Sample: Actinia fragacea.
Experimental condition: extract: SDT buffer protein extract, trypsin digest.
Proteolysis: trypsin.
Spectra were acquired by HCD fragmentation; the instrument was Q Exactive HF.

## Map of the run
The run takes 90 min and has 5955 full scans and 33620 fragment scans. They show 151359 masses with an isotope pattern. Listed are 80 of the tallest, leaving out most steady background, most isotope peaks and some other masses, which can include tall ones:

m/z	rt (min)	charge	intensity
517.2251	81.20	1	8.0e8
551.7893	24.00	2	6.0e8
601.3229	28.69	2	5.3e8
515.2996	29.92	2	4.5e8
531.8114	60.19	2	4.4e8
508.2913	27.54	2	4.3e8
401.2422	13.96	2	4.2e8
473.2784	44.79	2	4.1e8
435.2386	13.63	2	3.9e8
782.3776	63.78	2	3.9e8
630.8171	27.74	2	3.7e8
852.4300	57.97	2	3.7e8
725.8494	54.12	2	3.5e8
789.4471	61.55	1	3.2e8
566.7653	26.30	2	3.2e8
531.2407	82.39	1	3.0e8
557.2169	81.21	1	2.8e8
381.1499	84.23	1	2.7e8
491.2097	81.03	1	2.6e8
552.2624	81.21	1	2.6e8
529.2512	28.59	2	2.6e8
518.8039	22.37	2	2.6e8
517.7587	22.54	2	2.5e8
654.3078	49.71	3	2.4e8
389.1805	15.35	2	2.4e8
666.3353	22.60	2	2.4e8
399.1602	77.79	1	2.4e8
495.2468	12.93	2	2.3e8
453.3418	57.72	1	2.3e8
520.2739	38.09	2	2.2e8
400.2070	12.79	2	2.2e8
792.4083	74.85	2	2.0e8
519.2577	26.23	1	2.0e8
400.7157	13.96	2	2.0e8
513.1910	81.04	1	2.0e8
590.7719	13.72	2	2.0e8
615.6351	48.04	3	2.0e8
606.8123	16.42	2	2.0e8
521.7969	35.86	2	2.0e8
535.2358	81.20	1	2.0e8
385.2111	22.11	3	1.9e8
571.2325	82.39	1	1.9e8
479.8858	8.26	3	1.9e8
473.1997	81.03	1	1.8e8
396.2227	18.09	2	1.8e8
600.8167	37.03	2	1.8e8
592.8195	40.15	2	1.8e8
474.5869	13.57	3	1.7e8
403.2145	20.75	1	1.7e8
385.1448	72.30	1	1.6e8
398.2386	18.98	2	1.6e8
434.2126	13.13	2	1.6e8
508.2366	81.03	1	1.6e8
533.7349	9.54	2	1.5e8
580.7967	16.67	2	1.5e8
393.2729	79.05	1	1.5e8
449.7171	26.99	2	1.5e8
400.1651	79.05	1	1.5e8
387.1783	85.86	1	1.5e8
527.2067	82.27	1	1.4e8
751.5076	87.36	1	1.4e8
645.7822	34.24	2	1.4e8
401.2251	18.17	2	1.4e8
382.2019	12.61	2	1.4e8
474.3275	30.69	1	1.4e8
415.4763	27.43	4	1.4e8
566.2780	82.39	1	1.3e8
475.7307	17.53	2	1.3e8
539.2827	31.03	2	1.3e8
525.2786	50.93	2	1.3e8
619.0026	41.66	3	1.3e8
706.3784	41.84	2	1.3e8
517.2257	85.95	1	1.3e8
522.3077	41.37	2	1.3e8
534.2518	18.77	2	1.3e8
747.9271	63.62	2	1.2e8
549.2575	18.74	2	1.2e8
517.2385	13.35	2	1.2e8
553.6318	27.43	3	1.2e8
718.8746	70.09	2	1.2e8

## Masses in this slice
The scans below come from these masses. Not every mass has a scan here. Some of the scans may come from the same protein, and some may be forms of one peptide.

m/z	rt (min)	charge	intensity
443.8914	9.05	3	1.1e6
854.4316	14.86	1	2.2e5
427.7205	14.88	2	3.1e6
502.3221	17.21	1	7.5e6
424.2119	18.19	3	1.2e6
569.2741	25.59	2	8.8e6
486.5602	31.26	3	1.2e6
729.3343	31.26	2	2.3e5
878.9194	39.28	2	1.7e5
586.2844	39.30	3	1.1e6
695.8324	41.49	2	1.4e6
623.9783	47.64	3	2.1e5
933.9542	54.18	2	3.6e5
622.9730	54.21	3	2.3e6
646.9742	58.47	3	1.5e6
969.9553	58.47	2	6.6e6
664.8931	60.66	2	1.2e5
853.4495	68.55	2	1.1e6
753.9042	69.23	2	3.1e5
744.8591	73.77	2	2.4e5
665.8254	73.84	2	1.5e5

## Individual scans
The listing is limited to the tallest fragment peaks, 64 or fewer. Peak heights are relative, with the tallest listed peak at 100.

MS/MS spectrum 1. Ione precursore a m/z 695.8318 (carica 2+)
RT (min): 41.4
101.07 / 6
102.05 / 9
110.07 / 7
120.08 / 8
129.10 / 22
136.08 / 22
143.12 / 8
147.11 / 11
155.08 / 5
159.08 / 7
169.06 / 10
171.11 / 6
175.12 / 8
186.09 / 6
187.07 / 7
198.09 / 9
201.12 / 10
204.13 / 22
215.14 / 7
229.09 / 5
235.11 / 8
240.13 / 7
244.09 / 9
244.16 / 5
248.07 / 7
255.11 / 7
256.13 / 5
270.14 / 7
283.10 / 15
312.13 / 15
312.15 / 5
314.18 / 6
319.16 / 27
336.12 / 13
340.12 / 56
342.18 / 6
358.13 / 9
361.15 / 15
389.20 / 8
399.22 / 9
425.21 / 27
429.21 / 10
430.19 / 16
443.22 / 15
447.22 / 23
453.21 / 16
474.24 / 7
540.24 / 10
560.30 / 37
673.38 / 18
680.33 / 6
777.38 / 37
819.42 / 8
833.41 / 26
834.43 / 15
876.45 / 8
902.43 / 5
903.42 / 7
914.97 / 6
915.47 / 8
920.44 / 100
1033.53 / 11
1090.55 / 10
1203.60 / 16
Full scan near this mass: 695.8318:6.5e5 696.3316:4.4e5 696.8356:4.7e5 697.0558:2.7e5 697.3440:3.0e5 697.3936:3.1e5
Peptide candidates:
1. EGGGGISC(+71.04)VLQDGK: 0.75
From: coproporphyrinogen oxidase (LOC116291989, A0A6P8HGW6, Actinia tenebrosa), if the peptide is right
Peak identities: 147.11 -> y1, 204.13 -> y2, 319.16 -> y3, 447.22 -> y4, 560.30 -> y5, 833.41 -> y7, 920.44 -> y8, 1033.53 -> y9, 1090.55 -> y10, 187.07 -> b2, 244.09 -> b3, 358.13 -> b5, 129.10 -> y1-H2O, 429.21 -> y4-H2O, 430.19 -> y4-NH3, 902.43 -> y8-H2O, 903.42 -> y8-NH3, 169.06 -> b2-H2O, 283.10 -> b4-H2O, 340.12 -> b5-H2O, 453.21 -> b6-H2O, 540.24 -> b7-H2O, 102.05 -> a1, 159.08 -> a2, 143.12 -> int GI-CO, 171.11 -> int GI, 201.12 -> int IS, 229.09 -> int GGGG, 361.15 -> int SC(+71.04)V, 474.24 -> int ISC(+71.04)V, 101.07 -> Imm-Q

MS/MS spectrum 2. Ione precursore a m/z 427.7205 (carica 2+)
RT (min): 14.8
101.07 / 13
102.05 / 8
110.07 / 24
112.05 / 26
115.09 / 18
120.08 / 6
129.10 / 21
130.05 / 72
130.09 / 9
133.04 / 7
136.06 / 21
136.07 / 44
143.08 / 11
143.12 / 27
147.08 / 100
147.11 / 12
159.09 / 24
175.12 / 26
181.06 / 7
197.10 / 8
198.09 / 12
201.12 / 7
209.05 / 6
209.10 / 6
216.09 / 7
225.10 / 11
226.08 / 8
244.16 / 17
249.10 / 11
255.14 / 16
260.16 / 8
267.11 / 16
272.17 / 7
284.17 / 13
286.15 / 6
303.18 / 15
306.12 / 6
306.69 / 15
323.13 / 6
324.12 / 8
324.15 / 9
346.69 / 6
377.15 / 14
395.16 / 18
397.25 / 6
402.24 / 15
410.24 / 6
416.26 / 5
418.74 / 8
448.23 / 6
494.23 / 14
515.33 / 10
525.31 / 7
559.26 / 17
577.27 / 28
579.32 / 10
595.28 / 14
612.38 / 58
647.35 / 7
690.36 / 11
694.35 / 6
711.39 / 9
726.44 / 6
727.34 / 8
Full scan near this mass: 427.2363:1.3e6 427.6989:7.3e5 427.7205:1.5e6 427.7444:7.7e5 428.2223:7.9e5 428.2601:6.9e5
Peptide candidates:
1. EHGAVTLQ: 0.98
From: Profilin (LOC116295971, A0A6P8HWP0, Actinia tenebrosa)
Peak identities: 147.08 -> y1, 260.16 -> y2, 267.11 -> b2, 324.12 -> b3, 395.16 -> b4, 198.09 -> b4++, 494.23 -> b5, 595.28 -> b6, 130.05 -> y1-NH3, 249.10 -> b2-H2O, 306.12 -> b3-H2O, 377.15 -> b4-H2O, 577.27 -> b6-H2O, 690.36 -> b7-H2O, 102.05 -> a1, 101.07 -> Imm-Q, 110.07 -> Imm-H

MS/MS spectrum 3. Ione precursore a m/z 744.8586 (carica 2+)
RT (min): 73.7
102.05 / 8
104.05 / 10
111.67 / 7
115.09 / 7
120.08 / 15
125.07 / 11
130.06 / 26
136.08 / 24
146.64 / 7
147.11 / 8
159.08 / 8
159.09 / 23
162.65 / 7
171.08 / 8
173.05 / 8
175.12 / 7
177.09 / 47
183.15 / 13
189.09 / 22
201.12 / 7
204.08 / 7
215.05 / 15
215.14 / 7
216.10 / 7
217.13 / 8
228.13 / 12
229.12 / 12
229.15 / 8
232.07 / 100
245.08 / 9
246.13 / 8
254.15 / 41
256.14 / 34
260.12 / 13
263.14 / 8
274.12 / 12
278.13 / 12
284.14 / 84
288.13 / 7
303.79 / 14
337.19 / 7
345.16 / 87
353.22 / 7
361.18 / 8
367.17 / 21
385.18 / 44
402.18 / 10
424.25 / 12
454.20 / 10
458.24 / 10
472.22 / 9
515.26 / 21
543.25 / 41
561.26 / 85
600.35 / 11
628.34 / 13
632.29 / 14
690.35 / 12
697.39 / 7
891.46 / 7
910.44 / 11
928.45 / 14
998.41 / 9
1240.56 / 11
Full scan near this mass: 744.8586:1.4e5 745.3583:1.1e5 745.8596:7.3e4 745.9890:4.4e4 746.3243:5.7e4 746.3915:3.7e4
Peptide candidates:
1. AC(+57.02)IIGLDGGAPWTSA: 0.99
From: Profilin (LOC116295971, A0A6P8HWP0, Actinia tenebrosa)
Peak identities: 177.09 -> y2, 278.13 -> y3, 561.26 -> y5, 632.29 -> y6, 232.07 -> b2, 345.16 -> b3, 458.24 -> b4, 515.26 -> b5, 628.34 -> b6, 928.45 -> b10, 159.08 -> y2-H2O, 260.12 -> y3-H2O, 543.25 -> y5-H2O, 910.44 -> b10-H2O, 204.08 -> a2, 600.35 -> a6, 171.08 -> int TS-H2O, 173.05 -> int DG, 189.09 -> int TS, 201.12 -> int LD-CO, 229.12 -> int LD, 246.13 -> int C(+57.02)I-CO, 256.14 -> int PW-CO, 274.12 -> int C(+57.02)I, 284.14 -> int PW, 288.13 -> int WT, 367.17 -> int PWT-H2O, 385.18 -> int PWT, 472.22 -> int PWTS, 159.09 -> Imm-W

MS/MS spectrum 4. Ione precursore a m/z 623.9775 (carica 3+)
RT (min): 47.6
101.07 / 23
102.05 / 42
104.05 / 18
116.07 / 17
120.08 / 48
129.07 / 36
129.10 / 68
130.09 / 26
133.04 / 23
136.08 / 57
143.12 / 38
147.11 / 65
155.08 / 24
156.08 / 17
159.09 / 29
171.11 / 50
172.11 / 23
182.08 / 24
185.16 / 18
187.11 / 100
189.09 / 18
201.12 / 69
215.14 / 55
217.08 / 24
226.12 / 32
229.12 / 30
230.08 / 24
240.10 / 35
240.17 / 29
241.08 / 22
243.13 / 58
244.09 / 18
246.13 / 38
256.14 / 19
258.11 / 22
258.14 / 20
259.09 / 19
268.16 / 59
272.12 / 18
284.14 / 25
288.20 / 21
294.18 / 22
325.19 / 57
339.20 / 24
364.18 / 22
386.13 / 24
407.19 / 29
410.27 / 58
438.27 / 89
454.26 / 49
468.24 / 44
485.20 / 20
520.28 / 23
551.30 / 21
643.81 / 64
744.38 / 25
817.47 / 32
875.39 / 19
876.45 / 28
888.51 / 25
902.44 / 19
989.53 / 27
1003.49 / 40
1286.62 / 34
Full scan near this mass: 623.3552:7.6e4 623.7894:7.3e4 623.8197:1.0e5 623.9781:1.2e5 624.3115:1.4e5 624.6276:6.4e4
Peptide candidates:
1. IGLDGGAPWTSAGHANAFK: 0.90
From: Profilin (LOC116295971, A0A6P8HWP0, Actinia tenebrosa)
Peak identities: 147.11 -> y1, 294.18 -> y2, 744.38 -> y7, 902.44 -> y9, 1003.49 -> y10, 1286.62 -> y12, 643.81 -> y12++, 171.11 -> b2, 129.10 -> y1-H2O, 130.09 -> y1-NH3, 143.12 -> a2, 226.12 -> int GAP, 230.08 -> int DGG, 120.08 -> Imm-F, 159.09 -> Imm-W

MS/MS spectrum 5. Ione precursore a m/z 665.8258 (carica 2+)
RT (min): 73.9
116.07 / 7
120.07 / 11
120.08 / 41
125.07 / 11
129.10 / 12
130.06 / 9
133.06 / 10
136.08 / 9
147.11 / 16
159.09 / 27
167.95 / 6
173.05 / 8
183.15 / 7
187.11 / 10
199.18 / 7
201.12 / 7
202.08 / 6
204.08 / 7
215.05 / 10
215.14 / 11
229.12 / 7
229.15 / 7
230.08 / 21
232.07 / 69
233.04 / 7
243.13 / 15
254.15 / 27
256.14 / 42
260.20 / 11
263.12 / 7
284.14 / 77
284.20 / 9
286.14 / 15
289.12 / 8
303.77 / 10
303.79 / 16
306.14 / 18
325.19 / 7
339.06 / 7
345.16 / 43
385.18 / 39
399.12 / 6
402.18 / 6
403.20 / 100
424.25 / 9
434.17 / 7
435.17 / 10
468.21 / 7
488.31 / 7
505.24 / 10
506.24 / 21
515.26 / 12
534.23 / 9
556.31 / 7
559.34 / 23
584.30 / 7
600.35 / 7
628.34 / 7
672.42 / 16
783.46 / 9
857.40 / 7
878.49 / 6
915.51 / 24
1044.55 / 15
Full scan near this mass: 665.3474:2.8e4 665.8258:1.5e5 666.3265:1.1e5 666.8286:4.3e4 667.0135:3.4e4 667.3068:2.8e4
Against scan 3, the neutral mass is about 158.07 Da lighter. The peaks in common include scan 3's b2, b3, b5 and b6. Shifted by that mass: scan 3's y3 to 120.07 (y1 here), y5 to 403.20 (y3 here).
Peptide candidates:
1. AC(+57.02)IIGLDGGAPWT: 0.99
From: Profilin (LOC116295971, A0A6P8HWP0, Actinia tenebrosa)
Peak identities: 120.07 -> y1, 306.14 -> y2, 403.20 -> y3, 232.07 -> b2, 345.16 -> b3, 515.26 -> b5, 628.34 -> b6, 857.40 -> b9, 385.18 -> y3-H2O, 204.08 -> a2, 600.35 -> a6, 230.08 -> int DGG, 284.20 -> int IIG, 286.14 -> int GLD, 159.09 -> Imm-W

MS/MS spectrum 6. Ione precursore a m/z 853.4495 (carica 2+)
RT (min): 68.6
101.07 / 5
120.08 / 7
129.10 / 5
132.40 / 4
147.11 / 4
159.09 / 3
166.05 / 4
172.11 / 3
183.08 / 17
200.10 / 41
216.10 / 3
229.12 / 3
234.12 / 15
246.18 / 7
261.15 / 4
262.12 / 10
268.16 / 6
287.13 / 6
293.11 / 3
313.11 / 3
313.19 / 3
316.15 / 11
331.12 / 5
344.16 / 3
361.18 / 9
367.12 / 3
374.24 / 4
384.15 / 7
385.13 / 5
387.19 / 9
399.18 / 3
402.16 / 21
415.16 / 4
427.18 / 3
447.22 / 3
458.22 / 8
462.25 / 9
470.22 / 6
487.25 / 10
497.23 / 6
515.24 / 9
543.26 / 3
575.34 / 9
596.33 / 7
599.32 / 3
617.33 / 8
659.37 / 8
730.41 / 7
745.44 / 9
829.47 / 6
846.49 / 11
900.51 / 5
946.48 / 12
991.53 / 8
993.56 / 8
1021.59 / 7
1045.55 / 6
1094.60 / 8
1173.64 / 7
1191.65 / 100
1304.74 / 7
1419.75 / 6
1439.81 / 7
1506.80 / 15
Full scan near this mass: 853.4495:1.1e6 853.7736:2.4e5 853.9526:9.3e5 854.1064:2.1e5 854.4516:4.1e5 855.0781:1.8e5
Peptide candidates:
1. AQSDLPTFTGLITDVK: 0.99
From: Neutral and basic amino acid transport protein rBAT-like (LOC116304662, A0A6P8ITS1, Actinia tenebrosa)
Peak identities: 147.11 -> y1, 246.18 -> y2, 462.25 -> y4, 575.34 -> y5, 745.44 -> y7, 846.49 -> y8, 993.56 -> y9, 1094.60 -> y10, 1191.65 -> y11, 596.33 -> y11++, 1304.74 -> y12, 1419.75 -> y13, 1506.80 -> y14, 200.10 -> b2, 287.13 -> b3, 402.16 -> b4, 515.24 -> b5, 129.10 -> y1-H2O, 1173.64 -> y11-H2O, 183.08 -> b2-NH3, 384.15 -> b4-H2O, 385.13 -> b4-NH3, 497.23 -> b5-H2O, 172.11 -> a2, 487.25 -> a5, 216.10 -> int QS, 229.12 -> int DL, 313.11 -> int QSD-H2O, 316.15 -> int SDL, 331.12 -> int QSD, 447.22 -> int PTFT, 617.33 -> int PTFTGL, 101.07 -> Imm-Q, 120.08 -> Imm-F

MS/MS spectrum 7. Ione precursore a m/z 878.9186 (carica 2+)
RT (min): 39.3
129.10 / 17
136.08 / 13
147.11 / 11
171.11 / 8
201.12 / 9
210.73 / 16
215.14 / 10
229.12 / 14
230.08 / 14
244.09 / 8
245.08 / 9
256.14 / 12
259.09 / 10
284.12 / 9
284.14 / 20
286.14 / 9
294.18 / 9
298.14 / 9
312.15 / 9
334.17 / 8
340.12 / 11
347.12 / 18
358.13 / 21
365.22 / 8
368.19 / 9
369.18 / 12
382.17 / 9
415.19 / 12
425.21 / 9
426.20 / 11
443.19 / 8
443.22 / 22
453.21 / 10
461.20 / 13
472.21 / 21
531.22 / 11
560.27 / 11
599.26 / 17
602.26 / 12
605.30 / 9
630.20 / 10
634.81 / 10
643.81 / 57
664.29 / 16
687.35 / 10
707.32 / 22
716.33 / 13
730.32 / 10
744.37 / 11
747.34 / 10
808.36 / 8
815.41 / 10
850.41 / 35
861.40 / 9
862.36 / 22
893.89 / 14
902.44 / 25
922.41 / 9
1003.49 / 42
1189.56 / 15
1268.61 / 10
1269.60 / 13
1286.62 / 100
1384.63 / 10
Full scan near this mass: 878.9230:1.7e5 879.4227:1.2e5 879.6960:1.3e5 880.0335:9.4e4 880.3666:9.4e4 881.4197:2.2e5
Against scan 4, this peptide measures about 113.09 Da lighter. Recurring here: scan 4's y1, y2, y7, y9, y10, y12 and y12++.
Peptide candidates:
1. GLDGGAPWTSAGHANAFK: 0.99
From: Profilin (LOC116295971, A0A6P8HWP0, Actinia tenebrosa)
Peak identities: 147.11 -> y1, 294.18 -> y2, 365.22 -> y3, 687.35 -> y6, 744.37 -> y7, 815.41 -> y8, 902.44 -> y9, 1003.49 -> y10, 1189.56 -> y11, 1286.62 -> y12, 643.81 -> y12++, 850.41 -> y17++, 171.11 -> b2, 286.14 -> b3, 129.10 -> y1-H2O, 1268.61 -> y12-H2O, 1269.60 -> y12-NH3, 634.81 -> y12-H2O++, 382.17 -> b5-H2O, 453.21 -> b6-H2O, 201.12 -> int LD-CO, 229.12 -> int LD, 230.08 -> int DGG, 256.14 -> int PW-CO, 284.14 -> int PW, 472.21 -> int PWTS

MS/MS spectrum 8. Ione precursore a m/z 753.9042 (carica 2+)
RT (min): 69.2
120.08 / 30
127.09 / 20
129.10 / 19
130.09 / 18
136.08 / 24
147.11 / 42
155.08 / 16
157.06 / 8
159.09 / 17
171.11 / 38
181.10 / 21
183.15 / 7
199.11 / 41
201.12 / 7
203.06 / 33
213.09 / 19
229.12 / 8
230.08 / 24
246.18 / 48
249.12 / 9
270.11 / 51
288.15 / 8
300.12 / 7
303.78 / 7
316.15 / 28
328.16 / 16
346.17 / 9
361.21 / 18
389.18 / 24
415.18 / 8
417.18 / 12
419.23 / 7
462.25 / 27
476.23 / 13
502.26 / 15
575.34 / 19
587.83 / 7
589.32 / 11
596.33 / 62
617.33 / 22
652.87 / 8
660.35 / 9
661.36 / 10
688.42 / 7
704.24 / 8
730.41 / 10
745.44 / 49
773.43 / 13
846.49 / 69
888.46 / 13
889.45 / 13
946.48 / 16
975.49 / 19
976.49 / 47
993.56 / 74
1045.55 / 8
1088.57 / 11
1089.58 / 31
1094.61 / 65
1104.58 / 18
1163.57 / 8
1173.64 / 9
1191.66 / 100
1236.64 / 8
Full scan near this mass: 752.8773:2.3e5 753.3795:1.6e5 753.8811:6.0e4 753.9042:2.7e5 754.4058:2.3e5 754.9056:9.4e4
Relative to scan 6, the neutral mass is about 199.09 Da lighter. Shared peaks include that scan's y4, y5, y7, y8, y9, y10, y11 and y11++. Moved by the same mass: scan 6's b4 to 203.06 (b2 here), b5 to 316.15 (b3 here).
Peptide candidates:
1. SDLPTFTGLITDVK: 0.99
From: Neutral and basic amino acid transport protein rBAT-like (LOC116304662, A0A6P8ITS1, Actinia tenebrosa)
Peak identities: 147.11 -> y1, 246.18 -> y2, 361.21 -> y3, 462.25 -> y4, 575.34 -> y5, 688.42 -> y6, 745.44 -> y7, 846.49 -> y8, 993.56 -> y9, 1094.61 -> y10, 1191.66 -> y11, 596.33 -> y11++, 652.87 -> y12++, 203.06 -> b2, 316.15 -> b3, 1045.55 -> b10, 129.10 -> y1-H2O, 130.09 -> y1-NH3, 1173.64 -> y11-H2O, 288.15 -> a3, 171.11 -> int GL, 181.10 -> int PT-H2O, 199.11 -> int PT, 201.12 -> int DL-CO, 229.12 -> int DL, 249.12 -> int TF, 328.16 -> int PTF-H2O, 346.17 -> int PTF, 419.23 -> int FTGL, 120.08 -> Imm-F

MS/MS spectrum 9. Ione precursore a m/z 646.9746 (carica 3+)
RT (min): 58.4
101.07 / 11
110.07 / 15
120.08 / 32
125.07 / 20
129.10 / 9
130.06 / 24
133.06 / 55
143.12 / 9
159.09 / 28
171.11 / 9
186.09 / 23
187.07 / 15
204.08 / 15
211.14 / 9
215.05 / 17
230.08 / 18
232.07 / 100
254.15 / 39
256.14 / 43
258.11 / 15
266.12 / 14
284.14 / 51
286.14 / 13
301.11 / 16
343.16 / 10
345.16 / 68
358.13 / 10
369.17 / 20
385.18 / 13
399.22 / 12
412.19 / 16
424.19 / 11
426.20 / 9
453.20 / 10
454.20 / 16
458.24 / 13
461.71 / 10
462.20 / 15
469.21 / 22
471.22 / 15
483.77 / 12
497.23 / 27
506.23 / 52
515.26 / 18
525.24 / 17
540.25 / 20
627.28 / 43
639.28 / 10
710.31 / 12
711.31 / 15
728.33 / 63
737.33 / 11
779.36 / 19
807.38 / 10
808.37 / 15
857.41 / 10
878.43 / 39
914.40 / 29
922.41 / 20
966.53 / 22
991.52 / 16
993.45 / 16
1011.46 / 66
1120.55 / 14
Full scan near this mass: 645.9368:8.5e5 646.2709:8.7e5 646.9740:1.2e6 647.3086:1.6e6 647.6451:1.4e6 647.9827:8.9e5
Against scan 3, this peptide measures about 450.20 Da heavier. Shared peaks include that scan's b2, b3, b4 and b5. Moved by the same mass: that scan's y2 to 627.28 (y7 here), y3 to 728.33 (y8 here), y5 to 1011.46 (y10 here).
Peptide candidates:
1. AC(+57.02)IIGLDGGAPWTSAGHANA: 0.99
From: Profilin (LOC116295971, A0A6P8HWP0, Actinia tenebrosa)
Peak identities: 412.19 -> y4, 469.21 -> y5, 540.25 -> y6, 627.28 -> y7, 728.33 -> y8, 914.40 -> y9, 1011.46 -> y10, 506.23 -> y10++, 232.07 -> b2, 345.16 -> b3, 458.24 -> b4, 515.26 -> b5, 857.41 -> b9, 186.09 -> y2-H2O, 187.07 -> y2-NH3, 258.11 -> y3-NH3, 710.31 -> y8-H2O, 711.31 -> y8-NH3, 993.45 -> y10-H2O, 497.23 -> y10-H2O++, 204.08 -> a2, 143.12 -> int IG-CO, 171.11 -> int IG, 230.08 -> int DGG, 256.14 -> int PW-CO, 266.12 -> int AGH, 284.14 -> int PW, 286.14 -> int GLD, 301.11 -> int DGGA, 343.16 -> int GLDG, 385.18 -> int PWT, 399.22 -> int IGLD, 110.07 -> Imm-H, 159.09 -> Imm-W

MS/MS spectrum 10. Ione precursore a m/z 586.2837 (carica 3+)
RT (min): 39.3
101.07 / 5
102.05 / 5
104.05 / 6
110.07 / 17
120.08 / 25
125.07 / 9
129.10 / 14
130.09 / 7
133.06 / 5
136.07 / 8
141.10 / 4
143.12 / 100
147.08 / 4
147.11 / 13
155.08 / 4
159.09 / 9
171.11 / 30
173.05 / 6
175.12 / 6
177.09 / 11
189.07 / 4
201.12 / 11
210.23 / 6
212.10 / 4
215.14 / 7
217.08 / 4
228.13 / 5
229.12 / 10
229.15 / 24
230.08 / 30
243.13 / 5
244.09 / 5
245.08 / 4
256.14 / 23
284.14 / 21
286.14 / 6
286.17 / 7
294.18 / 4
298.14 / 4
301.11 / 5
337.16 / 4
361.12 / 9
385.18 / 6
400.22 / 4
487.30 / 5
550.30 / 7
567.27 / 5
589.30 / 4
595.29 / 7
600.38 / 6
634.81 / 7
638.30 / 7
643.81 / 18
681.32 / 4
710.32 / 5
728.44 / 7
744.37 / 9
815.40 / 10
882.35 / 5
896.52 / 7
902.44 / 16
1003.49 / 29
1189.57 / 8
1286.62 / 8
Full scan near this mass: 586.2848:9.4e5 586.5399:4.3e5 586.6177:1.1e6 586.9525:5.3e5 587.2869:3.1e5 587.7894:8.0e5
Same neutral mass as scan 7, at another charge and at about the same time. Recurring here: that scan's y2, y7, y8, y9, y10, y11, y12 and y12++.
Peptide candidates:
1. GLDGGAPWTSAGHANAFK: 0.99
From: Profilin (LOC116295971, A0A6P8HWP0, Actinia tenebrosa)
Peak identities: 147.11 -> y1, 294.18 -> y2, 550.30 -> y5, 744.37 -> y7, 815.40 -> y8, 902.44 -> y9, 1003.49 -> y10, 1189.57 -> y11, 595.29 -> y11++, 1286.62 -> y12, 643.81 -> y12++, 171.11 -> b2, 286.14 -> b3, 129.10 -> y1-H2O, 130.09 -> y1-NH3, 634.81 -> y12-H2O++, 143.12 -> a2, 173.05 -> int DG, 201.12 -> int LD-CO, 229.12 -> int LD, 230.08 -> int DGG, 256.14 -> int PW-CO, 284.14 -> int PW, 301.11 -> int DGGA, 337.16 -> int AGHA, 385.18 -> int PWT, 110.07 -> Imm-H, 120.08 -> Imm-F, 159.09 -> Imm-W

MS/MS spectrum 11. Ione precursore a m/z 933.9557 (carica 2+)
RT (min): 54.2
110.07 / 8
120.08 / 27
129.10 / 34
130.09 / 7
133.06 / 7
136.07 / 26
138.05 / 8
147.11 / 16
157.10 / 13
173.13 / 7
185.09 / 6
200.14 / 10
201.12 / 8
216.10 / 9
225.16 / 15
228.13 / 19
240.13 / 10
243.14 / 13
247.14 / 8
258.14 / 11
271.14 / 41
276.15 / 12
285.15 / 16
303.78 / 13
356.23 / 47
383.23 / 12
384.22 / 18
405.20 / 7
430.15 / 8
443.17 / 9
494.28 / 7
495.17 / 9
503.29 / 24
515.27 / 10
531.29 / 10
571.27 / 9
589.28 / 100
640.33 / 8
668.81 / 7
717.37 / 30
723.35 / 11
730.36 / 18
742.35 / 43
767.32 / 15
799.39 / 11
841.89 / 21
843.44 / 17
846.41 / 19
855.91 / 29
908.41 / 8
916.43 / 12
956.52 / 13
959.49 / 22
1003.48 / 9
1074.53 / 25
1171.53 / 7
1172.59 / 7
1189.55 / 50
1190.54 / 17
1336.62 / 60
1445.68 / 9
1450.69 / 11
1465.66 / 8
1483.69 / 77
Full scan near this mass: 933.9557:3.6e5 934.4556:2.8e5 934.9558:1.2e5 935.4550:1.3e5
Peptide candidates:
1. GVGGIFFDDLEKPSEEK: 0.99
From: coproporphyrinogen oxidase (LOC116291989, A0A6P8HGW6, Actinia tenebrosa)
Peak identities: 147.11 -> y1, 276.15 -> y2, 405.20 -> y3, 589.28 -> y5, 717.37 -> y6, 846.41 -> y7, 959.49 -> y8, 1074.53 -> y9, 1189.55 -> y10, 1336.62 -> y11, 668.81 -> y11++, 1483.69 -> y12, 742.35 -> y12++, 855.91 -> y15++, 157.10 -> b2, 271.14 -> b4, 384.22 -> b5, 531.29 -> b6, 908.41 -> b9, 130.09 -> y1-NH3, 258.14 -> y2-H2O, 571.27 -> y5-H2O, 1171.53 -> y10-H2O, 1465.66 -> y12-H2O, 1003.48 -> b10-H2O, 1445.68 -> b14-NH3, 723.35 -> b14-NH3++, 129.10 -> a2, 243.14 -> a4, 356.23 -> a5, 503.29 -> a6, 185.09 -> int PS, 228.13 -> int GGI, 443.17 -> int PSEE, 120.08 -> Imm-F

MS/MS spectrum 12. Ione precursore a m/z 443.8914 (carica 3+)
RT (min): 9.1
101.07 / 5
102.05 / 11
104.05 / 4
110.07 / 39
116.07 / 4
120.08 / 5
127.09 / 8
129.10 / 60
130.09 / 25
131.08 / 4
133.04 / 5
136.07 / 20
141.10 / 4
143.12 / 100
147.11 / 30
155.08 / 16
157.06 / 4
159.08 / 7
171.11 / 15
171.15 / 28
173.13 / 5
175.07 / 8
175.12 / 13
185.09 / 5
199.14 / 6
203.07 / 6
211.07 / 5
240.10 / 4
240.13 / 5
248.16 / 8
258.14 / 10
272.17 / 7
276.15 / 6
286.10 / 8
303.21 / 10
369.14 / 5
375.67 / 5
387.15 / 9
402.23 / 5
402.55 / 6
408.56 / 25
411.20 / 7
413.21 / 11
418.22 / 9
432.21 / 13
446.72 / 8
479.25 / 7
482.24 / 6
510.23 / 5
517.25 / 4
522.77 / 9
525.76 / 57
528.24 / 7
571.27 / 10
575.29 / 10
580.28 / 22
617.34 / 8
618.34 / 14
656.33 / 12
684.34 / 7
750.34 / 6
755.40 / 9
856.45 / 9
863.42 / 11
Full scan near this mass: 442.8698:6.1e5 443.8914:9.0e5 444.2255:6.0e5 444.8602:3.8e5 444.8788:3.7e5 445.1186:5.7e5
Peptide candidates: unassigned

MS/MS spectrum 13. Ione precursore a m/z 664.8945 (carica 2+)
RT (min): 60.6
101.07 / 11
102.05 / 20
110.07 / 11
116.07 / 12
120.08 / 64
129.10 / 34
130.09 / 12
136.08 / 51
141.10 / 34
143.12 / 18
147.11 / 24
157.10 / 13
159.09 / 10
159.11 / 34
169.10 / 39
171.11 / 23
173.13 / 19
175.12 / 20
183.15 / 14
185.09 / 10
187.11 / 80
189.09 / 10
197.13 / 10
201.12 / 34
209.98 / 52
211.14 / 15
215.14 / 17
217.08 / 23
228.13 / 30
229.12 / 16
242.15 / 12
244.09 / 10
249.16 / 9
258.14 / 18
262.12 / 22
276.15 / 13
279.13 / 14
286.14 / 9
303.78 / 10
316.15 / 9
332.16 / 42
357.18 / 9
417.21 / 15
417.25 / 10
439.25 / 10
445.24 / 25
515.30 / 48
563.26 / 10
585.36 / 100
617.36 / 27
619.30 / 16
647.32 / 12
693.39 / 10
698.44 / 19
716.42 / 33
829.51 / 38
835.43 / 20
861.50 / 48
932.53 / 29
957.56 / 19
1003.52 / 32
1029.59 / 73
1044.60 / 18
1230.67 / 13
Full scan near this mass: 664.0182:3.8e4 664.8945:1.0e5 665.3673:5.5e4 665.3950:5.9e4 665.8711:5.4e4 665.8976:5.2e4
Peptide candidates:
1. SVIPAYIPIVEK: 0.99
From: coproporphyrinogen oxidase (LOC116291989, A0A6P8HGW6, Actinia tenebrosa)
Peak identities: 147.11 -> y1, 276.15 -> y2, 585.36 -> y5, 698.44 -> y6, 861.50 -> y7, 932.53 -> y8, 1029.59 -> y9, 515.30 -> y9++, 187.11 -> b2, 129.10 -> y1-H2O, 130.09 -> y1-NH3, 258.14 -> y2-H2O, 169.10 -> b2-H2O, 159.11 -> a2, 332.16 -> int PAY, 439.25 -> int PIVE, 445.24 -> int IPAY, 102.05 -> Imm-E, 136.08 -> Imm-Y

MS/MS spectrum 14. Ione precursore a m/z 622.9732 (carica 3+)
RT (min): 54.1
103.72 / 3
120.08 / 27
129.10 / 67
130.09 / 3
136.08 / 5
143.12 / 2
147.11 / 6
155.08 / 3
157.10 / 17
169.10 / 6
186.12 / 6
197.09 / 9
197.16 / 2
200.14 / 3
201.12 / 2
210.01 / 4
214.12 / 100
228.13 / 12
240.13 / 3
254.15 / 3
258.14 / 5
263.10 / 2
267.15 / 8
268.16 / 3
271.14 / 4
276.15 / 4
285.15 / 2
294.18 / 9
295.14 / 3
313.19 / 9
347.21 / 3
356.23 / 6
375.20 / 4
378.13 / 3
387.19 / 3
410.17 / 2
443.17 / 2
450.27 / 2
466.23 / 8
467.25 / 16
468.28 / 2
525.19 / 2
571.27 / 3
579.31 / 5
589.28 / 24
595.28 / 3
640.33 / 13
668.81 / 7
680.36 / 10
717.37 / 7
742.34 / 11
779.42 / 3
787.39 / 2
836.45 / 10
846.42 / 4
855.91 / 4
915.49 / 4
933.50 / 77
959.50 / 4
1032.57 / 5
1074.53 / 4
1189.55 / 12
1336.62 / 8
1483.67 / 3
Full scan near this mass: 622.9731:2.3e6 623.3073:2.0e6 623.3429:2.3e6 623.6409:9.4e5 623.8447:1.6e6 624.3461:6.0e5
Same neutral mass as scan 11, in a different charge state and at about the same time. Recurring here: that scan's y8, y9, y10, y11, y11++, y12, y12++ and y15++.
Peptide candidates:
1. GVGGIFFDDLEKPSEEK: 0.99
From: coproporphyrinogen oxidase (LOC116291989, A0A6P8HGW6, Actinia tenebrosa)
Peak identities: 147.11 -> y1, 276.15 -> y2, 589.28 -> y5, 295.14 -> y5++, 717.37 -> y6, 846.42 -> y7, 959.50 -> y8, 1074.53 -> y9, 1189.55 -> y10, 595.28 -> y10++, 1336.62 -> y11, 668.81 -> y11++, 1483.67 -> y12, 742.34 -> y12++, 855.91 -> y15++, 157.10 -> b2, 214.12 -> b3, 271.14 -> b4, 130.09 -> y1-NH3, 258.14 -> y2-H2O, 387.19 -> y3-H2O, 571.27 -> y5-H2O, 129.10 -> a2, 186.12 -> a3, 228.13 -> int GGI, 263.10 -> int FD, 313.19 -> int KPS, 375.20 -> int GGIF, 378.13 -> int FDD, 410.17 -> int FFD, 443.17 -> int PSEE, 468.28 -> int LEKP, 525.19 -> int FFDD, 120.08 -> Imm-F

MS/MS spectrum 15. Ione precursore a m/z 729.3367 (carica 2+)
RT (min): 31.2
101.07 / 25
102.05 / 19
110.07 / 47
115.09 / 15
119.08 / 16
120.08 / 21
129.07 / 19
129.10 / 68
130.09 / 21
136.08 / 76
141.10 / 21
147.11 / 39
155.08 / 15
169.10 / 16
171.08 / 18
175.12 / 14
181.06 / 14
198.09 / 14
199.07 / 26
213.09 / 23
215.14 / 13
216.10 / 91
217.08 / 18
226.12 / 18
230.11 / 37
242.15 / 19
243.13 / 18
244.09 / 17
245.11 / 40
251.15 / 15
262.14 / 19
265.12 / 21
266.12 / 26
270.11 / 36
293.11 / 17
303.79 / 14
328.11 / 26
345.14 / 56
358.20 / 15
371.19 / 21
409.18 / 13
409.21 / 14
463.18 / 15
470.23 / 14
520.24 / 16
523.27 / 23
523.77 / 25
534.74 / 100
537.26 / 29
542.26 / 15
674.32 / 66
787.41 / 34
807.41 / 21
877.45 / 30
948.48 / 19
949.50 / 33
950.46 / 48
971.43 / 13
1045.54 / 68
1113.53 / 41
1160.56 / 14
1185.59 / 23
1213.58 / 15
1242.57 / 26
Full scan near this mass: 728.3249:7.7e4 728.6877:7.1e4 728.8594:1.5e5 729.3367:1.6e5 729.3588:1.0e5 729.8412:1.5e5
Peptide candidates:
1. TNEYYLHQFDK: 0.99
From: Neutral and basic amino acid transport protein rBAT-like (LOC116304662, A0A6P8ITS1, Actinia tenebrosa)
Peak identities: 147.11 -> y1, 262.14 -> y2, 409.21 -> y3, 537.26 -> y4, 674.32 -> y5, 787.41 -> y6, 950.46 -> y7, 1113.53 -> y8, 1242.57 -> y9, 216.10 -> b2, 345.14 -> b3, 129.10 -> y1-H2O, 130.09 -> y1-NH3, 245.11 -> y2-NH3, 520.24 -> y4-NH3, 198.09 -> b2-H2O, 199.07 -> b2-NH3, 328.11 -> b3-NH3, 244.09 -> int NE, 251.15 -> int LH, 265.12 -> int EY-CO, 266.12 -> int HQ, 293.11 -> int EY, 101.07 -> Imm-Q, 102.05 -> Imm-E, 110.07 -> Imm-H, 120.08 -> Imm-F, 136.08 -> Imm-Y

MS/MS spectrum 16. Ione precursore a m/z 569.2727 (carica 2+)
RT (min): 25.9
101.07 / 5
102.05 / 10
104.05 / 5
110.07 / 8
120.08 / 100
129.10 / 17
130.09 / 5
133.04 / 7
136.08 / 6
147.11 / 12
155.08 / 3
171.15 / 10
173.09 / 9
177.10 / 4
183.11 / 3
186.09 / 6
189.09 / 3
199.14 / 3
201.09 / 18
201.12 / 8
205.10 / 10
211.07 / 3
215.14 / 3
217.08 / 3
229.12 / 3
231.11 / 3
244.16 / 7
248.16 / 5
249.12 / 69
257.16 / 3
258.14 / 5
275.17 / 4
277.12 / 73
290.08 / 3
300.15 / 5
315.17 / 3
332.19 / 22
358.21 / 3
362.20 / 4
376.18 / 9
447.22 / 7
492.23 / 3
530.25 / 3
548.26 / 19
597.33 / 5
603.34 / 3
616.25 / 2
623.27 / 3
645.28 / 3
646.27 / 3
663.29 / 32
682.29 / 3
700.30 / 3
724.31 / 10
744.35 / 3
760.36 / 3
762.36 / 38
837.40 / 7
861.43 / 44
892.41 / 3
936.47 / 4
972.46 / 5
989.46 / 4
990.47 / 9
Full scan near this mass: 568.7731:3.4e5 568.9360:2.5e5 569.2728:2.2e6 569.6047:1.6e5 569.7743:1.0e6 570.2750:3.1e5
Peptide candidates:
1. FEVVDTDGQK: 0.99
From: coproporphyrinogen oxidase (LOC116291989, A0A6P8HGW6, Actinia tenebrosa)
Peak identities: 147.11 -> y1, 275.17 -> y2, 332.19 -> y3, 447.22 -> y4, 548.26 -> y5, 663.29 -> y6, 762.36 -> y7, 861.43 -> y8, 990.47 -> y9, 277.12 -> b2, 376.18 -> b3, 129.10 -> y1-H2O, 130.09 -> y1-NH3, 257.16 -> y2-H2O, 258.14 -> y2-NH3, 315.17 -> y3-NH3, 530.25 -> y5-H2O, 645.28 -> y6-H2O, 646.27 -> y6-NH3, 744.35 -> y7-H2O, 972.46 -> y9-H2O, 249.12 -> a2, 171.15 -> int VV-CO, 189.09 -> int DT-CO, 199.14 -> int VV, 201.12 -> int EV-CO, 217.08 -> int DT, 229.12 -> int EV, 101.07 -> Imm-Q, 102.05 -> Imm-E, 120.08 -> Imm-F

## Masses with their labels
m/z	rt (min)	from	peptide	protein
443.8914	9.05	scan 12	unknown	-
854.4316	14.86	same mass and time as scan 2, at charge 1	EHGAVTLQ	Profilin (A0A6P8HWP0)
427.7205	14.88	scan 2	EHGAVTLQ	Profilin (A0A6P8HWP0)
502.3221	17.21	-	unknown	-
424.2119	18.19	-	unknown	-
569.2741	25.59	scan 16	FEVVDTDGQK	coproporphyrinogen oxidase (A0A6P8HGW6)
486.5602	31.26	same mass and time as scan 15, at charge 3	TNEYYLHQFDK	Neutral and basic amino acid transport protein rBAT-like (A0A6P8ITS1)
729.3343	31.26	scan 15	TNEYYLHQFDK	Neutral and basic amino acid transport protein rBAT-like (A0A6P8ITS1)
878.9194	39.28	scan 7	GLDGGAPWTSAGHANAFK	Profilin (A0A6P8HWP0)
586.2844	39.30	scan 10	GLDGGAPWTSAGHANAFK	Profilin (A0A6P8HWP0)
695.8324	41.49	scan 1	EGGGGISC(+71.04)VLQDGK (uncertain)	coproporphyrinogen oxidase (A0A6P8HGW6), if the peptide is right
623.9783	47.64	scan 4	IGLDGGAPWTSAGHANAFK	Profilin (A0A6P8HWP0)
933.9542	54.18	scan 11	GVGGIFFDDLEKPSEEK	coproporphyrinogen oxidase (A0A6P8HGW6)
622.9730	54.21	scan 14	GVGGIFFDDLEKPSEEK	coproporphyrinogen oxidase (A0A6P8HGW6)
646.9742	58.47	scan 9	AC(+57.02)IIGLDGGAPWTSAGHANA	Profilin (A0A6P8HWP0)
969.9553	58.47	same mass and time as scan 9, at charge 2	AC(+57.02)IIGLDGGAPWTSAGHANA	Profilin (A0A6P8HWP0)
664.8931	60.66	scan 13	SVIPAYIPIVEK	coproporphyrinogen oxidase (A0A6P8HGW6)
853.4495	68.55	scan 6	AQSDLPTFTGLITDVK	Neutral and basic amino acid transport protein rBAT-like (A0A6P8ITS1)
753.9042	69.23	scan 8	SDLPTFTGLITDVK	Neutral and basic amino acid transport protein rBAT-like (A0A6P8ITS1)
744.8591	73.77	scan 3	AC(+57.02)IIGLDGGAPWTSA	Profilin (A0A6P8HWP0)
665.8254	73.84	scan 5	AC(+57.02)IIGLDGGAPWT	Profilin (A0A6P8HWP0)

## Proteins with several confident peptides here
- Scans 2, 3, 4, 5, 7, 9 and 10: 6 peptides of Profilin (LOC116295971, A0A6P8HWP0, Actinia tenebrosa). These scans cover residues 26-47 and 97-104 of its 140 residues.
- Scans 6, 8 and 15: 3 peptides of Neutral and basic amino acid transport protein rBAT-like (LOC116304662, A0A6P8ITS1, Actinia tenebrosa). These scans cover residues 216-226 and 335-350 of its 568 residues.
- Scans 11, 13, 14 and 16: 3 peptides of coproporphyrinogen oxidase (LOC116291989, A0A6P8HGW6, Actinia tenebrosa). These scans cover residues 181-190, 250-266 and 277-288 of its 371 residues. Scan 1 may belong here too.